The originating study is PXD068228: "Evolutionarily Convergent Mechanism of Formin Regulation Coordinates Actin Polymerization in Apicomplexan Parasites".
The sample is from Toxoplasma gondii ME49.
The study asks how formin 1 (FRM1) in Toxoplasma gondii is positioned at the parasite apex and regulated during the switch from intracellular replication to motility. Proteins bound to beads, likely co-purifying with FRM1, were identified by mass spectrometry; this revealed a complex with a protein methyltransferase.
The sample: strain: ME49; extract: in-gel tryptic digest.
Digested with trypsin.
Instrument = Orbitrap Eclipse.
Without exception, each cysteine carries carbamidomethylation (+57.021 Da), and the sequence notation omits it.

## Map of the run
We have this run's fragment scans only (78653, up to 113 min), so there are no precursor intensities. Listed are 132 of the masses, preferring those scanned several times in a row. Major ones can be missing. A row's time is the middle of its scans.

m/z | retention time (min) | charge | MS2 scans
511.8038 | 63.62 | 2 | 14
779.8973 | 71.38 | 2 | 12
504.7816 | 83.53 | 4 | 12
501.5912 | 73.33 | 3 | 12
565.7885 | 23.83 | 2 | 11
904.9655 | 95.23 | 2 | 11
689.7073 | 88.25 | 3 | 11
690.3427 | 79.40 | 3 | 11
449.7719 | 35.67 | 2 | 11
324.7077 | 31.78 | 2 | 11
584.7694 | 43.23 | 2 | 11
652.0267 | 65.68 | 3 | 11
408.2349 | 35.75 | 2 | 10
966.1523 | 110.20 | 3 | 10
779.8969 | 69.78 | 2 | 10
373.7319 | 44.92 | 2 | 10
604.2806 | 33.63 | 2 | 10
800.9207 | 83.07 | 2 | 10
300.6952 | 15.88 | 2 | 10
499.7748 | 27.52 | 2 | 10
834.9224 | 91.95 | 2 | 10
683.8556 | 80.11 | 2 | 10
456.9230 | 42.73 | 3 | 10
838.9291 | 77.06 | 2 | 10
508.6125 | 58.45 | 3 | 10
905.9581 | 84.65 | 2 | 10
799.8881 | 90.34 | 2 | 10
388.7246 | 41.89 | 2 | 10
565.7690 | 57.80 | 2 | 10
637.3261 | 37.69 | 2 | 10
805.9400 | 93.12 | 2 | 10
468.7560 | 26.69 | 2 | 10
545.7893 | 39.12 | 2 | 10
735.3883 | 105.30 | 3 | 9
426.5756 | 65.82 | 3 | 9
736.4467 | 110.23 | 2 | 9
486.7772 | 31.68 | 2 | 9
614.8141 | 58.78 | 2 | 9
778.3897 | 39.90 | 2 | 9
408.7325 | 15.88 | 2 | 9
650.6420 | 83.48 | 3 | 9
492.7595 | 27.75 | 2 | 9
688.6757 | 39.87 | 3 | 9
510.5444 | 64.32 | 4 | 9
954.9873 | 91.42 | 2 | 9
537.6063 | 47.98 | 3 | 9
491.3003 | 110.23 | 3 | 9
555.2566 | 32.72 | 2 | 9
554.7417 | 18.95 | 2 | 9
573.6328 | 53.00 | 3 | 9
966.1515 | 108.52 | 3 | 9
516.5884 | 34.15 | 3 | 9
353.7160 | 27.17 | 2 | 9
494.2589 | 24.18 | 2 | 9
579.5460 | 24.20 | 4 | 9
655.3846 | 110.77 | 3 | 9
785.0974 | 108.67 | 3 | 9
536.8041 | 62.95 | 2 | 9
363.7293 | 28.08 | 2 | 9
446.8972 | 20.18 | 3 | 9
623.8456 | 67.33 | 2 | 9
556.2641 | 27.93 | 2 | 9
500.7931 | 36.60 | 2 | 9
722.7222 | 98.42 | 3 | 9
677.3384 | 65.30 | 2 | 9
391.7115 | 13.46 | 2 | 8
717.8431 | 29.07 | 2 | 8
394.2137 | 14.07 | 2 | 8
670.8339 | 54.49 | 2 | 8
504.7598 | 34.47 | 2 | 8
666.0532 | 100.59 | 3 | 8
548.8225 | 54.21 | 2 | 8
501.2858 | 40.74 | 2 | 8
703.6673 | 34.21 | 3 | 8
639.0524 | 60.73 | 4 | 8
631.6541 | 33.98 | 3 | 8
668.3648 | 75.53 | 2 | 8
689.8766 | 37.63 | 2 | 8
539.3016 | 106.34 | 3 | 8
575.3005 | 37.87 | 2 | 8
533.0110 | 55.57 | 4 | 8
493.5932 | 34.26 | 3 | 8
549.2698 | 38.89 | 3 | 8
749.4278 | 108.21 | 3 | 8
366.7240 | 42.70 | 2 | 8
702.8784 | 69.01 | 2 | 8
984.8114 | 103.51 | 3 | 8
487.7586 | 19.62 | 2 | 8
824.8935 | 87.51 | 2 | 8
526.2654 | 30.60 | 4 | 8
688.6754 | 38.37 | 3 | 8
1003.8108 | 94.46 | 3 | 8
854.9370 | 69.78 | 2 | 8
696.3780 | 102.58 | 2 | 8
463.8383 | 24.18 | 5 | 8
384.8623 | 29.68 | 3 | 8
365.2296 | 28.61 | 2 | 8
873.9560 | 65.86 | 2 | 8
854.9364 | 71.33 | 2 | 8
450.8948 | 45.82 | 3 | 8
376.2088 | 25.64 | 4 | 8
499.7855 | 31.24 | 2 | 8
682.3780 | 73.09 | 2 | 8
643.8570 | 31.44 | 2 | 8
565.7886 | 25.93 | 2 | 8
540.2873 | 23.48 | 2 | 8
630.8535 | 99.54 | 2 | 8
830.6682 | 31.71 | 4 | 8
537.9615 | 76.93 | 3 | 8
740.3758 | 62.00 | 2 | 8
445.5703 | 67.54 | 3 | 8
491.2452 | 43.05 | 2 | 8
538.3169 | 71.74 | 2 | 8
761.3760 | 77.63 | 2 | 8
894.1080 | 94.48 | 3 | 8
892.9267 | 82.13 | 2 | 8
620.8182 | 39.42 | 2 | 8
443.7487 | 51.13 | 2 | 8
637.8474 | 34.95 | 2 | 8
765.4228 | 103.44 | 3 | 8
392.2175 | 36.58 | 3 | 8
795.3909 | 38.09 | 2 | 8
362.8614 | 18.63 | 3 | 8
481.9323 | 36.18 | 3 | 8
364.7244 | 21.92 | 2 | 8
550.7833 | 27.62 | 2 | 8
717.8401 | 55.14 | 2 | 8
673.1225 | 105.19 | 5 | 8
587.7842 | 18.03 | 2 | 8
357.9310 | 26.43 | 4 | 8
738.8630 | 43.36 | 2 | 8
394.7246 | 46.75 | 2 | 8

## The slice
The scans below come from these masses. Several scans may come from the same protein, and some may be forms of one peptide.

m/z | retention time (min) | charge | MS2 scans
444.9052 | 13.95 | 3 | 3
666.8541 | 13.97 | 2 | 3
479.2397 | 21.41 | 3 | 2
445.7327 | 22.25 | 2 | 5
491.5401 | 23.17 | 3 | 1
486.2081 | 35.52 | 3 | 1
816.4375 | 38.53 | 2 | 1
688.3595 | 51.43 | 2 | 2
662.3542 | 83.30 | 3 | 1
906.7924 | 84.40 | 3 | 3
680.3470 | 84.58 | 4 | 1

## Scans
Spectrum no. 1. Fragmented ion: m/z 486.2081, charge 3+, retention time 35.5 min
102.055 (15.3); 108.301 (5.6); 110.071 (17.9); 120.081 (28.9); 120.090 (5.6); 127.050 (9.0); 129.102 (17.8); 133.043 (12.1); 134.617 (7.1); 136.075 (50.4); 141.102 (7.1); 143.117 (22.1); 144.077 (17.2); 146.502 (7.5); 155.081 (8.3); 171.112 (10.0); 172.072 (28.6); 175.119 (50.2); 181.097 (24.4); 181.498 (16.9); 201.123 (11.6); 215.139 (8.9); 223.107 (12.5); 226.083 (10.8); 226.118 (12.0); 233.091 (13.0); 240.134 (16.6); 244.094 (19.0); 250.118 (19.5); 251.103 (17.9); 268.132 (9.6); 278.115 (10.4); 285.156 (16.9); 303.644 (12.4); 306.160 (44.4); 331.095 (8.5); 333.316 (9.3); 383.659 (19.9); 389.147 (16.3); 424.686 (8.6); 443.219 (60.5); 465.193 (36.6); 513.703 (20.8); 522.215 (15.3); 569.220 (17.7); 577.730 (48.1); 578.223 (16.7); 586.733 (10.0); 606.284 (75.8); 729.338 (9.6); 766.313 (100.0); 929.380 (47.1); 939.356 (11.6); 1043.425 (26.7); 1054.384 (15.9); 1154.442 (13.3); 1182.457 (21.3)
Peak assignments: {"102.055": "E immonium", "110.071": "H immonium", "133.043": "C(cam) immonium", "136.075": "Y immonium", "143.117": "int GL-28", "144.077": "a2", "171.112": "int GL", "172.072": "b2", "175.119": "y1", "226.083": "int EN-18", "244.094": "int EN", "250.118": "int NY-28", "268.132": "b3-17", "278.115": "int NY", "285.156": "b3", "303.644": "y4^2+", "306.160": "y2", "383.659": "y5^2+", "443.219": "y3", "465.193": "y6^2+", "513.703": "y7-17^2+", "522.215": "y7^2+", "577.730": "y8-18^2+", "578.223": "y8-17^2+", "586.733": "y8^2+", "606.284": "y4", "766.313": "y5", "929.380": "y6", "1043.425": "y7", "1154.442": "y8-18"}
Match: NGLENYCYHMR
Chance of being right: 0.99
From: Heat shock protein HSP70 (HSP70, A0A125YXI9)

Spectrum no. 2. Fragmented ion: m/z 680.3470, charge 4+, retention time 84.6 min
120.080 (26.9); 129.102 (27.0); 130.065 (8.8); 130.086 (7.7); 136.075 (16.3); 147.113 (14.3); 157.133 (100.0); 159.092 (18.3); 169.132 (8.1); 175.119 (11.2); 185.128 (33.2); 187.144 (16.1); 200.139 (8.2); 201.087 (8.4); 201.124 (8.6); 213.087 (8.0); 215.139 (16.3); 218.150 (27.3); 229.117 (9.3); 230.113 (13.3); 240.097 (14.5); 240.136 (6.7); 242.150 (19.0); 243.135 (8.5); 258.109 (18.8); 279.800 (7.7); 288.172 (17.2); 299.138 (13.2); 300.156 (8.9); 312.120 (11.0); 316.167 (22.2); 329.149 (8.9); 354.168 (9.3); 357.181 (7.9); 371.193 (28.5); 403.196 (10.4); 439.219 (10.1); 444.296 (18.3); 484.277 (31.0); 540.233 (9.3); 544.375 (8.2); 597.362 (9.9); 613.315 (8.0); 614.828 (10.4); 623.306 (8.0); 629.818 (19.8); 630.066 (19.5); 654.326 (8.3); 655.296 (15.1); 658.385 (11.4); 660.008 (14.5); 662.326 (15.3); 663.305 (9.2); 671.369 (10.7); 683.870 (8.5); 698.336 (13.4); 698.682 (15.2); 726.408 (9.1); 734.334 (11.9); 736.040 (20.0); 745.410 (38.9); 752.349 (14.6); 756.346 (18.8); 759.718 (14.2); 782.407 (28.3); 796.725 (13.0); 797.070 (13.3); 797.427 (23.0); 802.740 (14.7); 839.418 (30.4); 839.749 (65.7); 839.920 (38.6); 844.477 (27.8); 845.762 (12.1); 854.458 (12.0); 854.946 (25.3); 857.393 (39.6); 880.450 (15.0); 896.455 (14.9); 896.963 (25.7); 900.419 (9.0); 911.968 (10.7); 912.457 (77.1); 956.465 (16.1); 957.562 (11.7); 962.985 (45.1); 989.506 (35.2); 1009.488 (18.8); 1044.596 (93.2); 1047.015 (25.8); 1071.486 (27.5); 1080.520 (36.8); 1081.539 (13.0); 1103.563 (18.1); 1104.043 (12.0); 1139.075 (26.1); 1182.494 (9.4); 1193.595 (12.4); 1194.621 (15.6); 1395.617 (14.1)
Peak assignments: {"120.080": "F immonium", "129.102": "y1-18", "130.086": "y1-17", "147.113": "y1", "157.133": "a2", "159.092": "W immonium", "185.128": "b2", "200.139": "y2-18", "201.124": "y2-17", "218.150": "y2", "300.156": "int ALD", "329.149": "int QEA", "371.193": "int IQE", "623.306": "y5", "660.008": "y16^3+", "698.336": "y17^3+", "734.334": "y6-18", "736.040": "y18^3+", "752.349": "y6", "759.718": "y19^3+", "782.407": "y13^2+", "802.740": "y20^3+", "839.920": "y14^2+", "880.450": "y7", "896.455": "y15^2+", "896.963": "y15^2+ isotope", "989.506": "y16^2+", "1009.488": "y8", "1047.015": "y17^2+", "1080.520": "y9", "1103.563": "y18^2+", "1104.043": "b19-18^2+", "1139.075": "y19^2+", "1193.595": "y10"}
Match: AIQEALDWLDKNQLAEKEEFEAK
Chance of being right: 0.99
From: Heat shock protein HSP70 (HSP70, A0A125YXI9)

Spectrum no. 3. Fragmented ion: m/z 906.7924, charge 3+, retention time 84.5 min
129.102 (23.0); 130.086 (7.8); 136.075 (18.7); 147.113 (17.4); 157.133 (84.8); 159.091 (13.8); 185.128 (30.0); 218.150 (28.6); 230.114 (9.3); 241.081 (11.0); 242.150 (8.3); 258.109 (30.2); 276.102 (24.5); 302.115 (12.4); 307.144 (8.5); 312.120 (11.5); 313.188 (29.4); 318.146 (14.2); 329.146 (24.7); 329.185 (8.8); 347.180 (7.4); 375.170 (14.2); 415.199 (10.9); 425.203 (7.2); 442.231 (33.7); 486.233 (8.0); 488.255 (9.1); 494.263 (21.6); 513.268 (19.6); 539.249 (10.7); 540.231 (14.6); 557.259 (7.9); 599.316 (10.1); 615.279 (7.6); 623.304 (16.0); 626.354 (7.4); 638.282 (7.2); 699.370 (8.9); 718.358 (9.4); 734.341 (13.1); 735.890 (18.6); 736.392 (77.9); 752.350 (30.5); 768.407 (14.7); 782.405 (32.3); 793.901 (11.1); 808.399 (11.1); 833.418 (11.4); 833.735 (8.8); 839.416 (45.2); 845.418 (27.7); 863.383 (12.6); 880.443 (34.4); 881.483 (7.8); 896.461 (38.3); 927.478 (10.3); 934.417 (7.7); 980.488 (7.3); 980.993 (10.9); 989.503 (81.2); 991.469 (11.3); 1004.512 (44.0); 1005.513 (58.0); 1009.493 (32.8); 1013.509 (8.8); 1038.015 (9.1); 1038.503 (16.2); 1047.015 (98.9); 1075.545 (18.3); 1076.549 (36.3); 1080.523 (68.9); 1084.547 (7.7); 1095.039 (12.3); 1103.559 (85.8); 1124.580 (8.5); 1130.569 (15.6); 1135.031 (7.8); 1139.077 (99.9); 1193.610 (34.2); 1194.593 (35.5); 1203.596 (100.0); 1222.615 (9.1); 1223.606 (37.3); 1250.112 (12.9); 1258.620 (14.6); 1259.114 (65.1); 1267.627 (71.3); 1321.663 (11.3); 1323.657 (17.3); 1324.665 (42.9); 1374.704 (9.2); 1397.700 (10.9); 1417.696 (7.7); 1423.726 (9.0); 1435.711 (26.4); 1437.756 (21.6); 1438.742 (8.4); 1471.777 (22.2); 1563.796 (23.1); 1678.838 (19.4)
Same neutral mass as scan 2, in a different charge state and at about the same time. Recurring here: that scan's y9, y10, y13^2+, y15^2+, y16^2+, y17^2+, y18^2+ and y19^2+.
Peak assignments: {"129.102": "y1-18", "130.086": "y1-17", "147.113": "y1", "157.133": "a2", "159.091": "W immonium", "185.128": "b2", "218.150": "y2", "230.114": "int QE-28", "242.150": "int IQ", "258.109": "int QE", "302.115": "int DW", "313.188": "b3", "329.146": "int QEA", "329.185": "y3-18", "415.199": "int LDW", "425.203": "b4-17", "442.231": "b4", "486.233": "int ALDW", "494.263": "y4", "513.268": "b5", "623.304": "y5", "626.354": "b6", "718.358": "y12^2+", "734.341": "y6-18", "752.350": "y6", "782.405": "y13^2+", "845.418": "y21^3+", "880.443": "y7", "896.461": "y15^2+", "980.488": "y16-18^2+", "980.993": "y16-17^2+", "989.503": "y16^2+", "991.469": "y8-18", "1009.493": "y8", "1038.015": "y17-18^2+", "1038.503": "y17-17^2+", "1047.015": "y17^2+", "1080.523": "y9", "1095.039": "y18-17^2+", "1103.559": "y18^2+", "1130.569": "y19-17^2+", "1139.077": "y19^2+", "1193.610": "y10", "1194.593": "y20-18^2+", "1203.596": "y20^2+", "1258.620": "y21-18^2+", "1259.114": "y21-17^2+", "1267.627": "y21^2+", "1321.663": "y11", "1397.700": "b12", "1417.696": "y12-18", "1435.711": "y12", "1563.796": "y13", "1678.838": "y14"}
Match: AIQEALDWLDKNQLAEKEEFEAK
Chance of being right: 0.99
From: Heat shock protein HSP70 (HSP70, A0A125YXI9)
Further peaks fit a co-eluting peptide: AGM[Oxidation]VLTFAPVGLTTECK, 2+, precursor 905.96. Ions: b3 276.102, y2 307.144, b4 375.170, b5 488.255, y5 638.282, y9 1004.512, y10 1075.545, y11 1222.615, y12 1323.657

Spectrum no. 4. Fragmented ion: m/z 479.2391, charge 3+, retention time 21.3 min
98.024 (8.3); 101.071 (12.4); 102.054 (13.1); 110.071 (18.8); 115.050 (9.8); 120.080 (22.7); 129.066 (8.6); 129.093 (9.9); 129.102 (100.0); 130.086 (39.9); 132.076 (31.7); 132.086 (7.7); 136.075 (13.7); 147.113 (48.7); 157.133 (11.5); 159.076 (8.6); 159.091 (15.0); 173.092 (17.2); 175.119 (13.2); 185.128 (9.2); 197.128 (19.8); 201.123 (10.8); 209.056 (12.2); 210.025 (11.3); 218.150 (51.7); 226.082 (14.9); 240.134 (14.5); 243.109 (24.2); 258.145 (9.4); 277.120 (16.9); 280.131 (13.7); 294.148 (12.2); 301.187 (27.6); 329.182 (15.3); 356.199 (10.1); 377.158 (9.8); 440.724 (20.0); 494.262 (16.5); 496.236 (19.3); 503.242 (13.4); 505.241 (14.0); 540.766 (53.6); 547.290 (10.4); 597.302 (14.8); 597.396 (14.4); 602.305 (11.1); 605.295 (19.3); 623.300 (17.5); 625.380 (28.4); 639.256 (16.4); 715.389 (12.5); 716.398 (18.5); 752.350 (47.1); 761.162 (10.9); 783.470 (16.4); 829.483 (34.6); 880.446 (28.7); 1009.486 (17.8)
Relative to scan 3, the neutral mass is about 1282.66 Da lighter. Recurring here: scan 3's y1, y2, y4, y5, y6, y7 and y8.
Peak assignments: {"101.071": "Q immonium", "102.054": "E immonium", "120.080": "F immonium", "129.102": "y1-18", "130.086": "y1-17", "147.113": "y1", "157.133": "int LA-28", "185.128": "int LA", "201.123": "y2-17", "218.150": "y2", "226.082": "b2-17", "240.134": "int EK-18", "243.109": "b2", "258.145": "int EK", "277.120": "int EF", "329.182": "y3-18", "356.199": "b3", "440.724": "y7^2+", "494.262": "y4", "496.236": "y8-18^2+", "505.241": "y8^2+", "540.766": "y9^2+", "597.302": "y10^2+", "605.295": "y5-18", "623.300": "y5", "752.350": "y6", "880.446": "y7", "1009.486": "y8"}
Match: NQLAEKEEFEAK
Chance of being right: 0.99
From: Heat shock protein HSP70 (HSP70, A0A125YXI9)

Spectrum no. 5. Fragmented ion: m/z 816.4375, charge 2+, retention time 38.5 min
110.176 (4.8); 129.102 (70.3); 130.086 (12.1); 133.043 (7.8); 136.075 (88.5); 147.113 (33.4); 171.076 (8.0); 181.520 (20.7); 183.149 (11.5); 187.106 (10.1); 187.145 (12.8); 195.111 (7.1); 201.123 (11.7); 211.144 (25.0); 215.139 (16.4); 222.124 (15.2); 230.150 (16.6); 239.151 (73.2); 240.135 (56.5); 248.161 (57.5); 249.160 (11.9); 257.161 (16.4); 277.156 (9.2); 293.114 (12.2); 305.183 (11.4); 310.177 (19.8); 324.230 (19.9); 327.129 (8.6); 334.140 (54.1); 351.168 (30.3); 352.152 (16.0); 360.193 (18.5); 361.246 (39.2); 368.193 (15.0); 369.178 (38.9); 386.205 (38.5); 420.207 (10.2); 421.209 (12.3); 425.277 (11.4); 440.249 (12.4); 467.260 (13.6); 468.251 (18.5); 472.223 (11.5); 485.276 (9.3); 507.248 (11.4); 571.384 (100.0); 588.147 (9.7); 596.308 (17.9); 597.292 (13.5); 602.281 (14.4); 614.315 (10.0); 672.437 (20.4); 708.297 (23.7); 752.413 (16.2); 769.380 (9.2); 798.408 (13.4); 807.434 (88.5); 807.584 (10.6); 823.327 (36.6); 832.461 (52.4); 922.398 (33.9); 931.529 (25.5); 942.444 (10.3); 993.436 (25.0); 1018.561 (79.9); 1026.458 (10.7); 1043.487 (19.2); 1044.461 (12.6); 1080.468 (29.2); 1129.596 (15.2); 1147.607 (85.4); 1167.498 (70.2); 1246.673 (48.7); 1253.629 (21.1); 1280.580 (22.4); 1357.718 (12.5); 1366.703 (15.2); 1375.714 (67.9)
Peak assignments: {"129.102": "y1-18", "130.086": "y1-17", "133.043": "C(cam) immonium", "147.113": "y1", "183.149": "int PI-28", "187.106": "int SV", "187.145": "int IT-28", "211.144": "int PI", "215.139": "int IT", "230.150": "y2-18", "239.151": "b2-18", "240.135": "b2-17", "248.161": "y2", "257.161": "b2", "324.230": "int PII", "361.246": "y3", "368.193": "b3-18", "369.178": "b3-17", "386.205": "b3", "425.277": "int TPII", "467.260": "b4-18", "468.251": "b4-17", "472.223": "int CTPI", "485.276": "b4", "571.384": "y5", "596.308": "b5-18", "597.292": "b5-17", "614.315": "b5", "672.437": "y6", "752.413": "y13^2+", "807.434": "p-18^2+", "832.461": "y7", "931.529": "y8", "942.444": "b8-18", "1018.561": "y9", "1043.487": "b9-18", "1044.461": "b9-17", "1129.596": "y10-18", "1147.607": "y10", "1246.673": "y11", "1253.629": "b11-18", "1357.718": "y12-18", "1366.703": "b12-18", "1375.714": "y12"}
Match: QKEVESVCTPIITK
Chance of being right: 0.99
From: Heat shock protein HSP70 (HSP70, A0A125YXI9)

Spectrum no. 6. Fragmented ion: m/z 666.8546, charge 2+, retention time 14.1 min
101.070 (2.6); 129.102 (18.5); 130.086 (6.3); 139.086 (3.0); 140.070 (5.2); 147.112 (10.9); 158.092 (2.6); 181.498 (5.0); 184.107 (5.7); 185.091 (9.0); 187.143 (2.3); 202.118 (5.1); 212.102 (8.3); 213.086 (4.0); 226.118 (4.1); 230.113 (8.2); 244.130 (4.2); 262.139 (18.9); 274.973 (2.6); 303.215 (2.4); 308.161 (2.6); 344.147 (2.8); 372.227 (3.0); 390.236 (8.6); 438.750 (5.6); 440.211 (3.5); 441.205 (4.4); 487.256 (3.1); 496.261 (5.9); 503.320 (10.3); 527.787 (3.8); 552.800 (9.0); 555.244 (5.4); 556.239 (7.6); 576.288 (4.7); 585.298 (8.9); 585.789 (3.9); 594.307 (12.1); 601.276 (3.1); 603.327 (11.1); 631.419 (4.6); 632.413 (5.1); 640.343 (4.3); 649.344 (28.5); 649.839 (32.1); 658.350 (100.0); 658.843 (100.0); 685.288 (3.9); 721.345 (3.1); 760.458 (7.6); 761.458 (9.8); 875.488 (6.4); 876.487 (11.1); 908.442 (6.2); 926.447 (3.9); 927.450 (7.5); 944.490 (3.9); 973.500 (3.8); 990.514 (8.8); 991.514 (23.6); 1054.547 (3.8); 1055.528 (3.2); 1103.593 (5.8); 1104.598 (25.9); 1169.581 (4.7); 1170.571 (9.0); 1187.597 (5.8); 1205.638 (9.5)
Peak assignments: {"101.070": "a1", "129.102": "y1-18", "130.086": "y1-17", "147.112": "y1", "202.118": "a2", "212.102": "b2-18", "213.086": "b2-17", "230.113": "b2", "244.130": "y2-18", "262.139": "y2", "344.147": "int LDD", "372.227": "y3-18", "390.236": "y3", "440.211": "b4-18", "441.205": "b4-17", "503.320": "y4", "555.244": "b5-18", "585.298": "b10-17^2+", "594.307": "y10-17^2+", "631.419": "y5", "658.350": "p-17^2+", "760.458": "y6", "875.488": "y7", "926.447": "b8-17", "973.500": "y8-17", "990.514": "y8", "1054.547": "b9-17", "1103.593": "y9", "1169.581": "b10-17", "1187.597": "y10-17"}
Match: QTLDDEKLKDK
Chance of being right: 0.99
From: Heat shock protein HSP70 (HSP70, A0A125YXI9)

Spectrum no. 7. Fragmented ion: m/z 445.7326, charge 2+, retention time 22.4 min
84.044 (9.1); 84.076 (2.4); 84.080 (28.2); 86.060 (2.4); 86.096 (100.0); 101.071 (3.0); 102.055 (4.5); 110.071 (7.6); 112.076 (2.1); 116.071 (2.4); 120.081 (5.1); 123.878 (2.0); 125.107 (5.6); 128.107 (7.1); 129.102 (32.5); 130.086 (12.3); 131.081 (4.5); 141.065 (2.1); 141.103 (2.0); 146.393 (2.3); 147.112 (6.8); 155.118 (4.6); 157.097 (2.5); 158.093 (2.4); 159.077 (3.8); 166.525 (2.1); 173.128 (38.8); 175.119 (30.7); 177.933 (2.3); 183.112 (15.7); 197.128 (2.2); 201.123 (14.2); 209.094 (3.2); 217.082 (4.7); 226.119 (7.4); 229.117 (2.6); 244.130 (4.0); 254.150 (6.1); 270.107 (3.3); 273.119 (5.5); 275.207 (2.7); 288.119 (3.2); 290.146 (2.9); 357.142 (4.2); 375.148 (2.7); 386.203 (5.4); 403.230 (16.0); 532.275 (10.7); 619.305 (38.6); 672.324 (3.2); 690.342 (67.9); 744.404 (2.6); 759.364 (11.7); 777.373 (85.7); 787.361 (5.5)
Peak assignments: {"84.044": "E-18 immonium", "86.096": "L/I immonium", "102.055": "E immonium", "131.081": "int SA-28", "141.065": "int SA-18", "158.093": "y1-17", "159.077": "int SA", "173.128": "a2", "175.119": "y1", "183.112": "b2-18", "201.123": "b2", "217.082": "int SE", "229.117": "int ID", "254.150": "b3-18", "270.107": "int ASE-18", "273.119": "y2-17", "288.119": "int ASE", "290.146": "y2", "375.148": "int SASE", "386.203": "y3-17", "403.230": "y3", "532.275": "y4", "619.305": "y5", "690.342": "y6", "759.364": "y7-18", "777.373": "y7"}
Match: LSASEIDR
Chance of being right: 0.99
From: Heat shock protein HSP70 (HSP70, A0A125YXI9)

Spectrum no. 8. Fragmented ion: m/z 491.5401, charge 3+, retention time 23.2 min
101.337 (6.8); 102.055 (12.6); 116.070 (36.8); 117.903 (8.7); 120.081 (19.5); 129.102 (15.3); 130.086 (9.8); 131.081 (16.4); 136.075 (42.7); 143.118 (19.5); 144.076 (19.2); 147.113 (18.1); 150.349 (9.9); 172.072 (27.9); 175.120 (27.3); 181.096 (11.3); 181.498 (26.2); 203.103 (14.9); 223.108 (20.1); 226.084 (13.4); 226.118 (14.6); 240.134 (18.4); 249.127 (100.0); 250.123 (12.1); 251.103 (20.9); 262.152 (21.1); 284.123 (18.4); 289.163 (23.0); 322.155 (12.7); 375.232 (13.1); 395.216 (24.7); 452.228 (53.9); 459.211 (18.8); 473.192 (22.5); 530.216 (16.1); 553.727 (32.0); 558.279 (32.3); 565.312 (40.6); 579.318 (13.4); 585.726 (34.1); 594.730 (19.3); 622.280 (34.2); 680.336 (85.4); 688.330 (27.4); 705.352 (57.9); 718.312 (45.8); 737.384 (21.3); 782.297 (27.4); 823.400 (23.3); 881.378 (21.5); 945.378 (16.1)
Compared with scan 1, the neutral mass is about 16.00 Da heavier. Shared peaks include that scan's b2 and y1. Moved by the same mass: that scan's y2 to 322.155, y3 to 459.211, y4 to 622.280, y5 to 782.297, y6 to 945.378.
Peak assignments: {"102.055": "E immonium", "136.075": "Y immonium", "144.076": "a2", "172.072": "b2", "175.120": "y1", "322.155": "y2", "395.216": "y3-64", "459.211": "y3", "473.192": "y6^2+", "530.216": "y7^2+", "558.279": "y4-64", "585.726": "y8-18^2+", "594.730": "y8^2+", "622.280": "y4", "718.312": "y5-64", "782.297": "y5", "881.378": "y6-64", "945.378": "y6"}
Match: NGLENYCYHM[Oxidation]R
Chance of being right: 0.99
From: Heat shock protein HSP70 (HSP70, A0A125YXI9)

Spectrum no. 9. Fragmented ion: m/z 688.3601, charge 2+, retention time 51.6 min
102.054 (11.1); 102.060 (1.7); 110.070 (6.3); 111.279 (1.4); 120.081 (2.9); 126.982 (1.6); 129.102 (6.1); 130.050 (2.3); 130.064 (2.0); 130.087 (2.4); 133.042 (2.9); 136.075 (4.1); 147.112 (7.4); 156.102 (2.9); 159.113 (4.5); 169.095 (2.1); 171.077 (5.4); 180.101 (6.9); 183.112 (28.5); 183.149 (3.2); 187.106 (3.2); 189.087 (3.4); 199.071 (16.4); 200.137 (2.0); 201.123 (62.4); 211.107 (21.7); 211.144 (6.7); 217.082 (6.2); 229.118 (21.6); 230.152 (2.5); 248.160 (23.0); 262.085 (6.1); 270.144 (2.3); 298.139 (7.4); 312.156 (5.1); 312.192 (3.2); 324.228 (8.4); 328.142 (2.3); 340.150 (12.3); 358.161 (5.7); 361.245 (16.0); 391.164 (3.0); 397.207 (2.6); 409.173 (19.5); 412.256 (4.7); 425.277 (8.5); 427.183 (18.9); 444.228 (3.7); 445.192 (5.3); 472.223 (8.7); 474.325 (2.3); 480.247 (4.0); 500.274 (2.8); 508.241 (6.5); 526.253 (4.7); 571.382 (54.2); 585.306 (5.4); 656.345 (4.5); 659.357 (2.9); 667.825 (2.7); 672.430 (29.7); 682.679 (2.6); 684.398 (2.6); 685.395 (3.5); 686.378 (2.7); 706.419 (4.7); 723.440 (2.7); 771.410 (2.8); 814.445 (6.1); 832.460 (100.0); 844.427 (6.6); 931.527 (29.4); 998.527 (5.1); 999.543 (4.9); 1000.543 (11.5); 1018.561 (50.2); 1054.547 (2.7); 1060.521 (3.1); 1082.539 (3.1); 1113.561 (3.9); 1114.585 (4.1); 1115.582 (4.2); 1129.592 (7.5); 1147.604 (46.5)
Relative to scan 5, this peptide measures about 256.15 Da lighter. Recurring here: scan 5's y2, y3, y5, y6, y7, y8, y9 and y10. Shifted by that mass: scan 5's b4 to 229.118 (b2 here), b5 to 358.161 (b3 here).
Peak assignments: {"102.054": "a1", "129.102": "y1-18", "130.087": "y1-17", "133.042": "C(cam) immonium", "147.112": "y1", "159.113": "int SV-28", "169.095": "int SV-18", "183.149": "int PI-28", "187.106": "int SV", "189.087": "int ES-28", "199.071": "int ES-18", "201.123": "a2", "211.107": "b2-18", "211.144": "int PI", "217.082": "int ES", "229.118": "b2", "230.152": "y2-18", "248.160": "y2", "262.085": "int CT", "312.192": "int TPI", "324.228": "int PII", "340.150": "b3-18", "358.161": "b3", "361.245": "y3", "425.277": "int TPII", "427.183": "b4-18", "445.192": "b4", "472.223": "int CTPI", "474.325": "y4", "526.253": "b5-18", "571.382": "y5", "672.430": "y6", "814.445": "y7-18", "832.460": "y7", "931.527": "y8", "1000.543": "y9-18", "1018.561": "y9", "1129.592": "y10-18", "1147.604": "y10"}
Match: EVESVCTPIITK
Chance of being right: 0.99
From: Heat shock protein HSP70 (HSP70, A0A125YXI9)

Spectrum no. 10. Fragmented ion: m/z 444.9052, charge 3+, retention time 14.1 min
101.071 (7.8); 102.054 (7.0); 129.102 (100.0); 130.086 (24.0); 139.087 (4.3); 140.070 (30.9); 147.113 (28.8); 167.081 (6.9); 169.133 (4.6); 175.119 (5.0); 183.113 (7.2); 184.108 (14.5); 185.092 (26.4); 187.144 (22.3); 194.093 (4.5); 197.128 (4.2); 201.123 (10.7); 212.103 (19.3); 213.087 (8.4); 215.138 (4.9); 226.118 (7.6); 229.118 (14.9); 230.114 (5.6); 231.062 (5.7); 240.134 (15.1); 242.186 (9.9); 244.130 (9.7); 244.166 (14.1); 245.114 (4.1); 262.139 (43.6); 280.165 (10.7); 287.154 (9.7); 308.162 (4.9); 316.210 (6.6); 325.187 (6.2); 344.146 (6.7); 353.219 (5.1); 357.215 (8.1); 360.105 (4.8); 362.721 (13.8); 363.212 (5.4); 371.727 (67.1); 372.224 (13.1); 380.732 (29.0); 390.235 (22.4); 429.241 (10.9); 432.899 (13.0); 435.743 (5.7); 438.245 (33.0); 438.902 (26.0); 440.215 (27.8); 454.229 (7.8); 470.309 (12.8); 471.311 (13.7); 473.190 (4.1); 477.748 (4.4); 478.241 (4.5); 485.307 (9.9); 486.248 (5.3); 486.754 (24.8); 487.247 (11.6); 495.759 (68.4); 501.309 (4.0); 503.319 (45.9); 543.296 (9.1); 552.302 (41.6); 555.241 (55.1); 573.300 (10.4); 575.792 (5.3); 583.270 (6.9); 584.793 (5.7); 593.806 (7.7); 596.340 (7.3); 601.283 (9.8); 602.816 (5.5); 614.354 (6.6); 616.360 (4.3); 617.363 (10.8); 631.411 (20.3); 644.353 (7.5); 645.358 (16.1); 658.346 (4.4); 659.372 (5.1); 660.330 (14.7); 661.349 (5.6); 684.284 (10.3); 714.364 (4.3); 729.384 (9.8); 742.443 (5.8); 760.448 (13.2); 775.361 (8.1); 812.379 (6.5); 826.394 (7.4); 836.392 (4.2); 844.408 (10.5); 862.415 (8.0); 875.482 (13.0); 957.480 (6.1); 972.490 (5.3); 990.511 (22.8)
The same neutral mass as scan 6, in a different charge state and at about the same time. Recurring here: scan 6's b2, y1, y2, y3, y4, y5, y7 and y8.
Peak assignments: {"101.071": "a1", "102.054": "E immonium", "129.102": "y1-18", "130.086": "y1-17", "147.113": "y1", "187.144": "int TL-28", "197.128": "int TL-18", "201.123": "int LD-28", "212.103": "b2-18", "213.087": "b2-17", "215.138": "int TL", "229.118": "int LD", "230.114": "b2", "231.062": "int DD", "242.186": "int KL", "244.130": "y2-18", "245.114": "y2-17", "262.139": "y2", "316.210": "y5^2+", "325.187": "b3-18", "344.146": "int LDD", "357.215": "int LKD", "360.105": "int DDE", "371.727": "y6-18^2+", "372.224": "y3-18", "380.732": "y6^2+", "390.235": "y3", "429.241": "y7-18^2+", "438.245": "y7^2+", "438.902": "p-18^3+", "440.215": "b4-18", "473.190": "int LDDE", "485.307": "y4-18", "486.754": "y8-18^2+", "487.247": "y8-17^2+", "495.759": "y8^2+", "503.319": "y4", "543.296": "y9-18^2+", "552.302": "y9^2+", "555.241": "b5-18", "584.793": "b10-18^2+", "593.806": "b10^2+", "631.411": "y5", "684.284": "b6-18", "742.443": "y6-18", "812.379": "b7-18", "875.482": "y7", "972.490": "y8-18", "990.511": "y8"}
Match: QTLDDEKLKDK
Chance of being right: 0.99
From: Heat shock protein HSP70 (HSP70, A0A125YXI9)

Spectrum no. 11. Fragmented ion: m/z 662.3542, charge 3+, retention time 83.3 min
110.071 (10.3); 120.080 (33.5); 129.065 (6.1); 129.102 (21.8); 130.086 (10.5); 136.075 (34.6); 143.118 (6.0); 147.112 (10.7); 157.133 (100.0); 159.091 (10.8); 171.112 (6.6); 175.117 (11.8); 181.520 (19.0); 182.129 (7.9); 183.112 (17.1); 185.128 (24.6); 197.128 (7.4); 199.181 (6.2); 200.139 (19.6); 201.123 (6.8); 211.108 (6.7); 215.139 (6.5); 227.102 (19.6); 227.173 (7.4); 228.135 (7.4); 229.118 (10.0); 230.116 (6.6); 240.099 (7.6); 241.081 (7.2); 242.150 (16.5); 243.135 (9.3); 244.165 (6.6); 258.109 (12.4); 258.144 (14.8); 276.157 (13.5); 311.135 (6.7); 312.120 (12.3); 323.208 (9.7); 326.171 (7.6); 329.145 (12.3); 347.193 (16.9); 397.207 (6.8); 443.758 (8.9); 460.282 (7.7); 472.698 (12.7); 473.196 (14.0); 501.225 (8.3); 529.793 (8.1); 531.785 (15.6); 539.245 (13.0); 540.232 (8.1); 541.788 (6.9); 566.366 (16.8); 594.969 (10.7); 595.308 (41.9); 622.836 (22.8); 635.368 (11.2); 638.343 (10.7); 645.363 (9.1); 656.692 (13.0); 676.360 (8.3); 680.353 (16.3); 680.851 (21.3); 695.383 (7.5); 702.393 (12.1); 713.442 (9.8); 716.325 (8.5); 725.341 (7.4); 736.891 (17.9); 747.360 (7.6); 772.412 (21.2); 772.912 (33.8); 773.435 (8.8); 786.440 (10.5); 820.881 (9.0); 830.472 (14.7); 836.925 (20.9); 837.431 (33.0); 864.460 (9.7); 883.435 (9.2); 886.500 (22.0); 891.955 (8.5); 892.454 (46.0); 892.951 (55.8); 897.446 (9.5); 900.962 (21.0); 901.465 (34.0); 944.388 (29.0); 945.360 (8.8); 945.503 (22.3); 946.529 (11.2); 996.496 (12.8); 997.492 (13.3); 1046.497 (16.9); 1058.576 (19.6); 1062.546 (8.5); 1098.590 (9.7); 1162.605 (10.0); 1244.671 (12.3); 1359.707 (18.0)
Relative to scan 3, this peptide measures about 733.31 Da lighter. The peaks in common include scan 3's b2 and y1. Moved by the same mass, divided by the ion's charge: scan 3's y13 to 830.472 (y7 here), y14 to 945.503 (y8 here), y15^2+ to 529.793 (y9^2+ here), y16^2+ to 622.836 (y10^2+ here), y17^2+ to 680.353 (y11^2+ here).
Peak assignments: {"129.102": "y1-18", "130.086": "y1-17", "147.112": "y1", "157.133": "a2", "159.091": "W immonium", "185.128": "b2", "258.144": "y2-18", "276.157": "y2", "311.135": "int QEA-18", "329.145": "int QEA", "347.193": "y3", "460.282": "y4", "529.793": "y9^2+", "622.836": "y10^2+", "680.353": "y11^2+", "680.851": "y11^2+ isotope", "736.891": "y12^2+", "772.412": "y13^2+", "772.912": "y13^2+ isotope", "830.472": "y7", "836.925": "y14^2+", "837.431": "y14^2+ isotope", "891.955": "y15-18^2+", "892.454": "y15-17^2+", "892.951": "y15-17^2+ isotope", "900.962": "y15^2+", "901.465": "y15^2+ isotope", "945.503": "y8", "1058.576": "y9", "1244.671": "y10", "1359.707": "y11"}
Match: AIQEALDWLDKNQLAEK
Chance of being right: 0.90
From: Heat shock protein HSP70 (HSP70, A0A125YXI9)

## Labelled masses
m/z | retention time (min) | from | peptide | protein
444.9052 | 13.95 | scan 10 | QTLDDEKLKDK | HSP70
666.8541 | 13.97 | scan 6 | QTLDDEKLKDK | HSP70
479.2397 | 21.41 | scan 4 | NQLAEKEEFEAK | HSP70
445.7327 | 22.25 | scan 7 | LSASEIDR | HSP70
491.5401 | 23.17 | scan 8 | NGLENYCYHM[Oxidation]R | HSP70
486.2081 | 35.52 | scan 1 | NGLENYCYHMR | HSP70
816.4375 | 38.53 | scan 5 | QKEVESVCTPIITK | HSP70
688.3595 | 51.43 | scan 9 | EVESVCTPIITK | HSP70
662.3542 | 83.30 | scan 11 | AIQEALDWLDKNQLAEK | HSP70
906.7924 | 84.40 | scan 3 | AIQEALDWLDKNQLAEKEEFEAK | HSP70
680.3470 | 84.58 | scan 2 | AIQEALDWLDKNQLAEKEEFEAK | HSP70

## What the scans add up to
- Scans 1, 2, 3, 4, 5, 6, 7, 8, 9, 10 and 11: 8 peptides of Heat shock protein HSP70 (HSP70, A0A125YXI9). These scans cover residues 512-519, 542-563 and 575-611 of its 674 residues.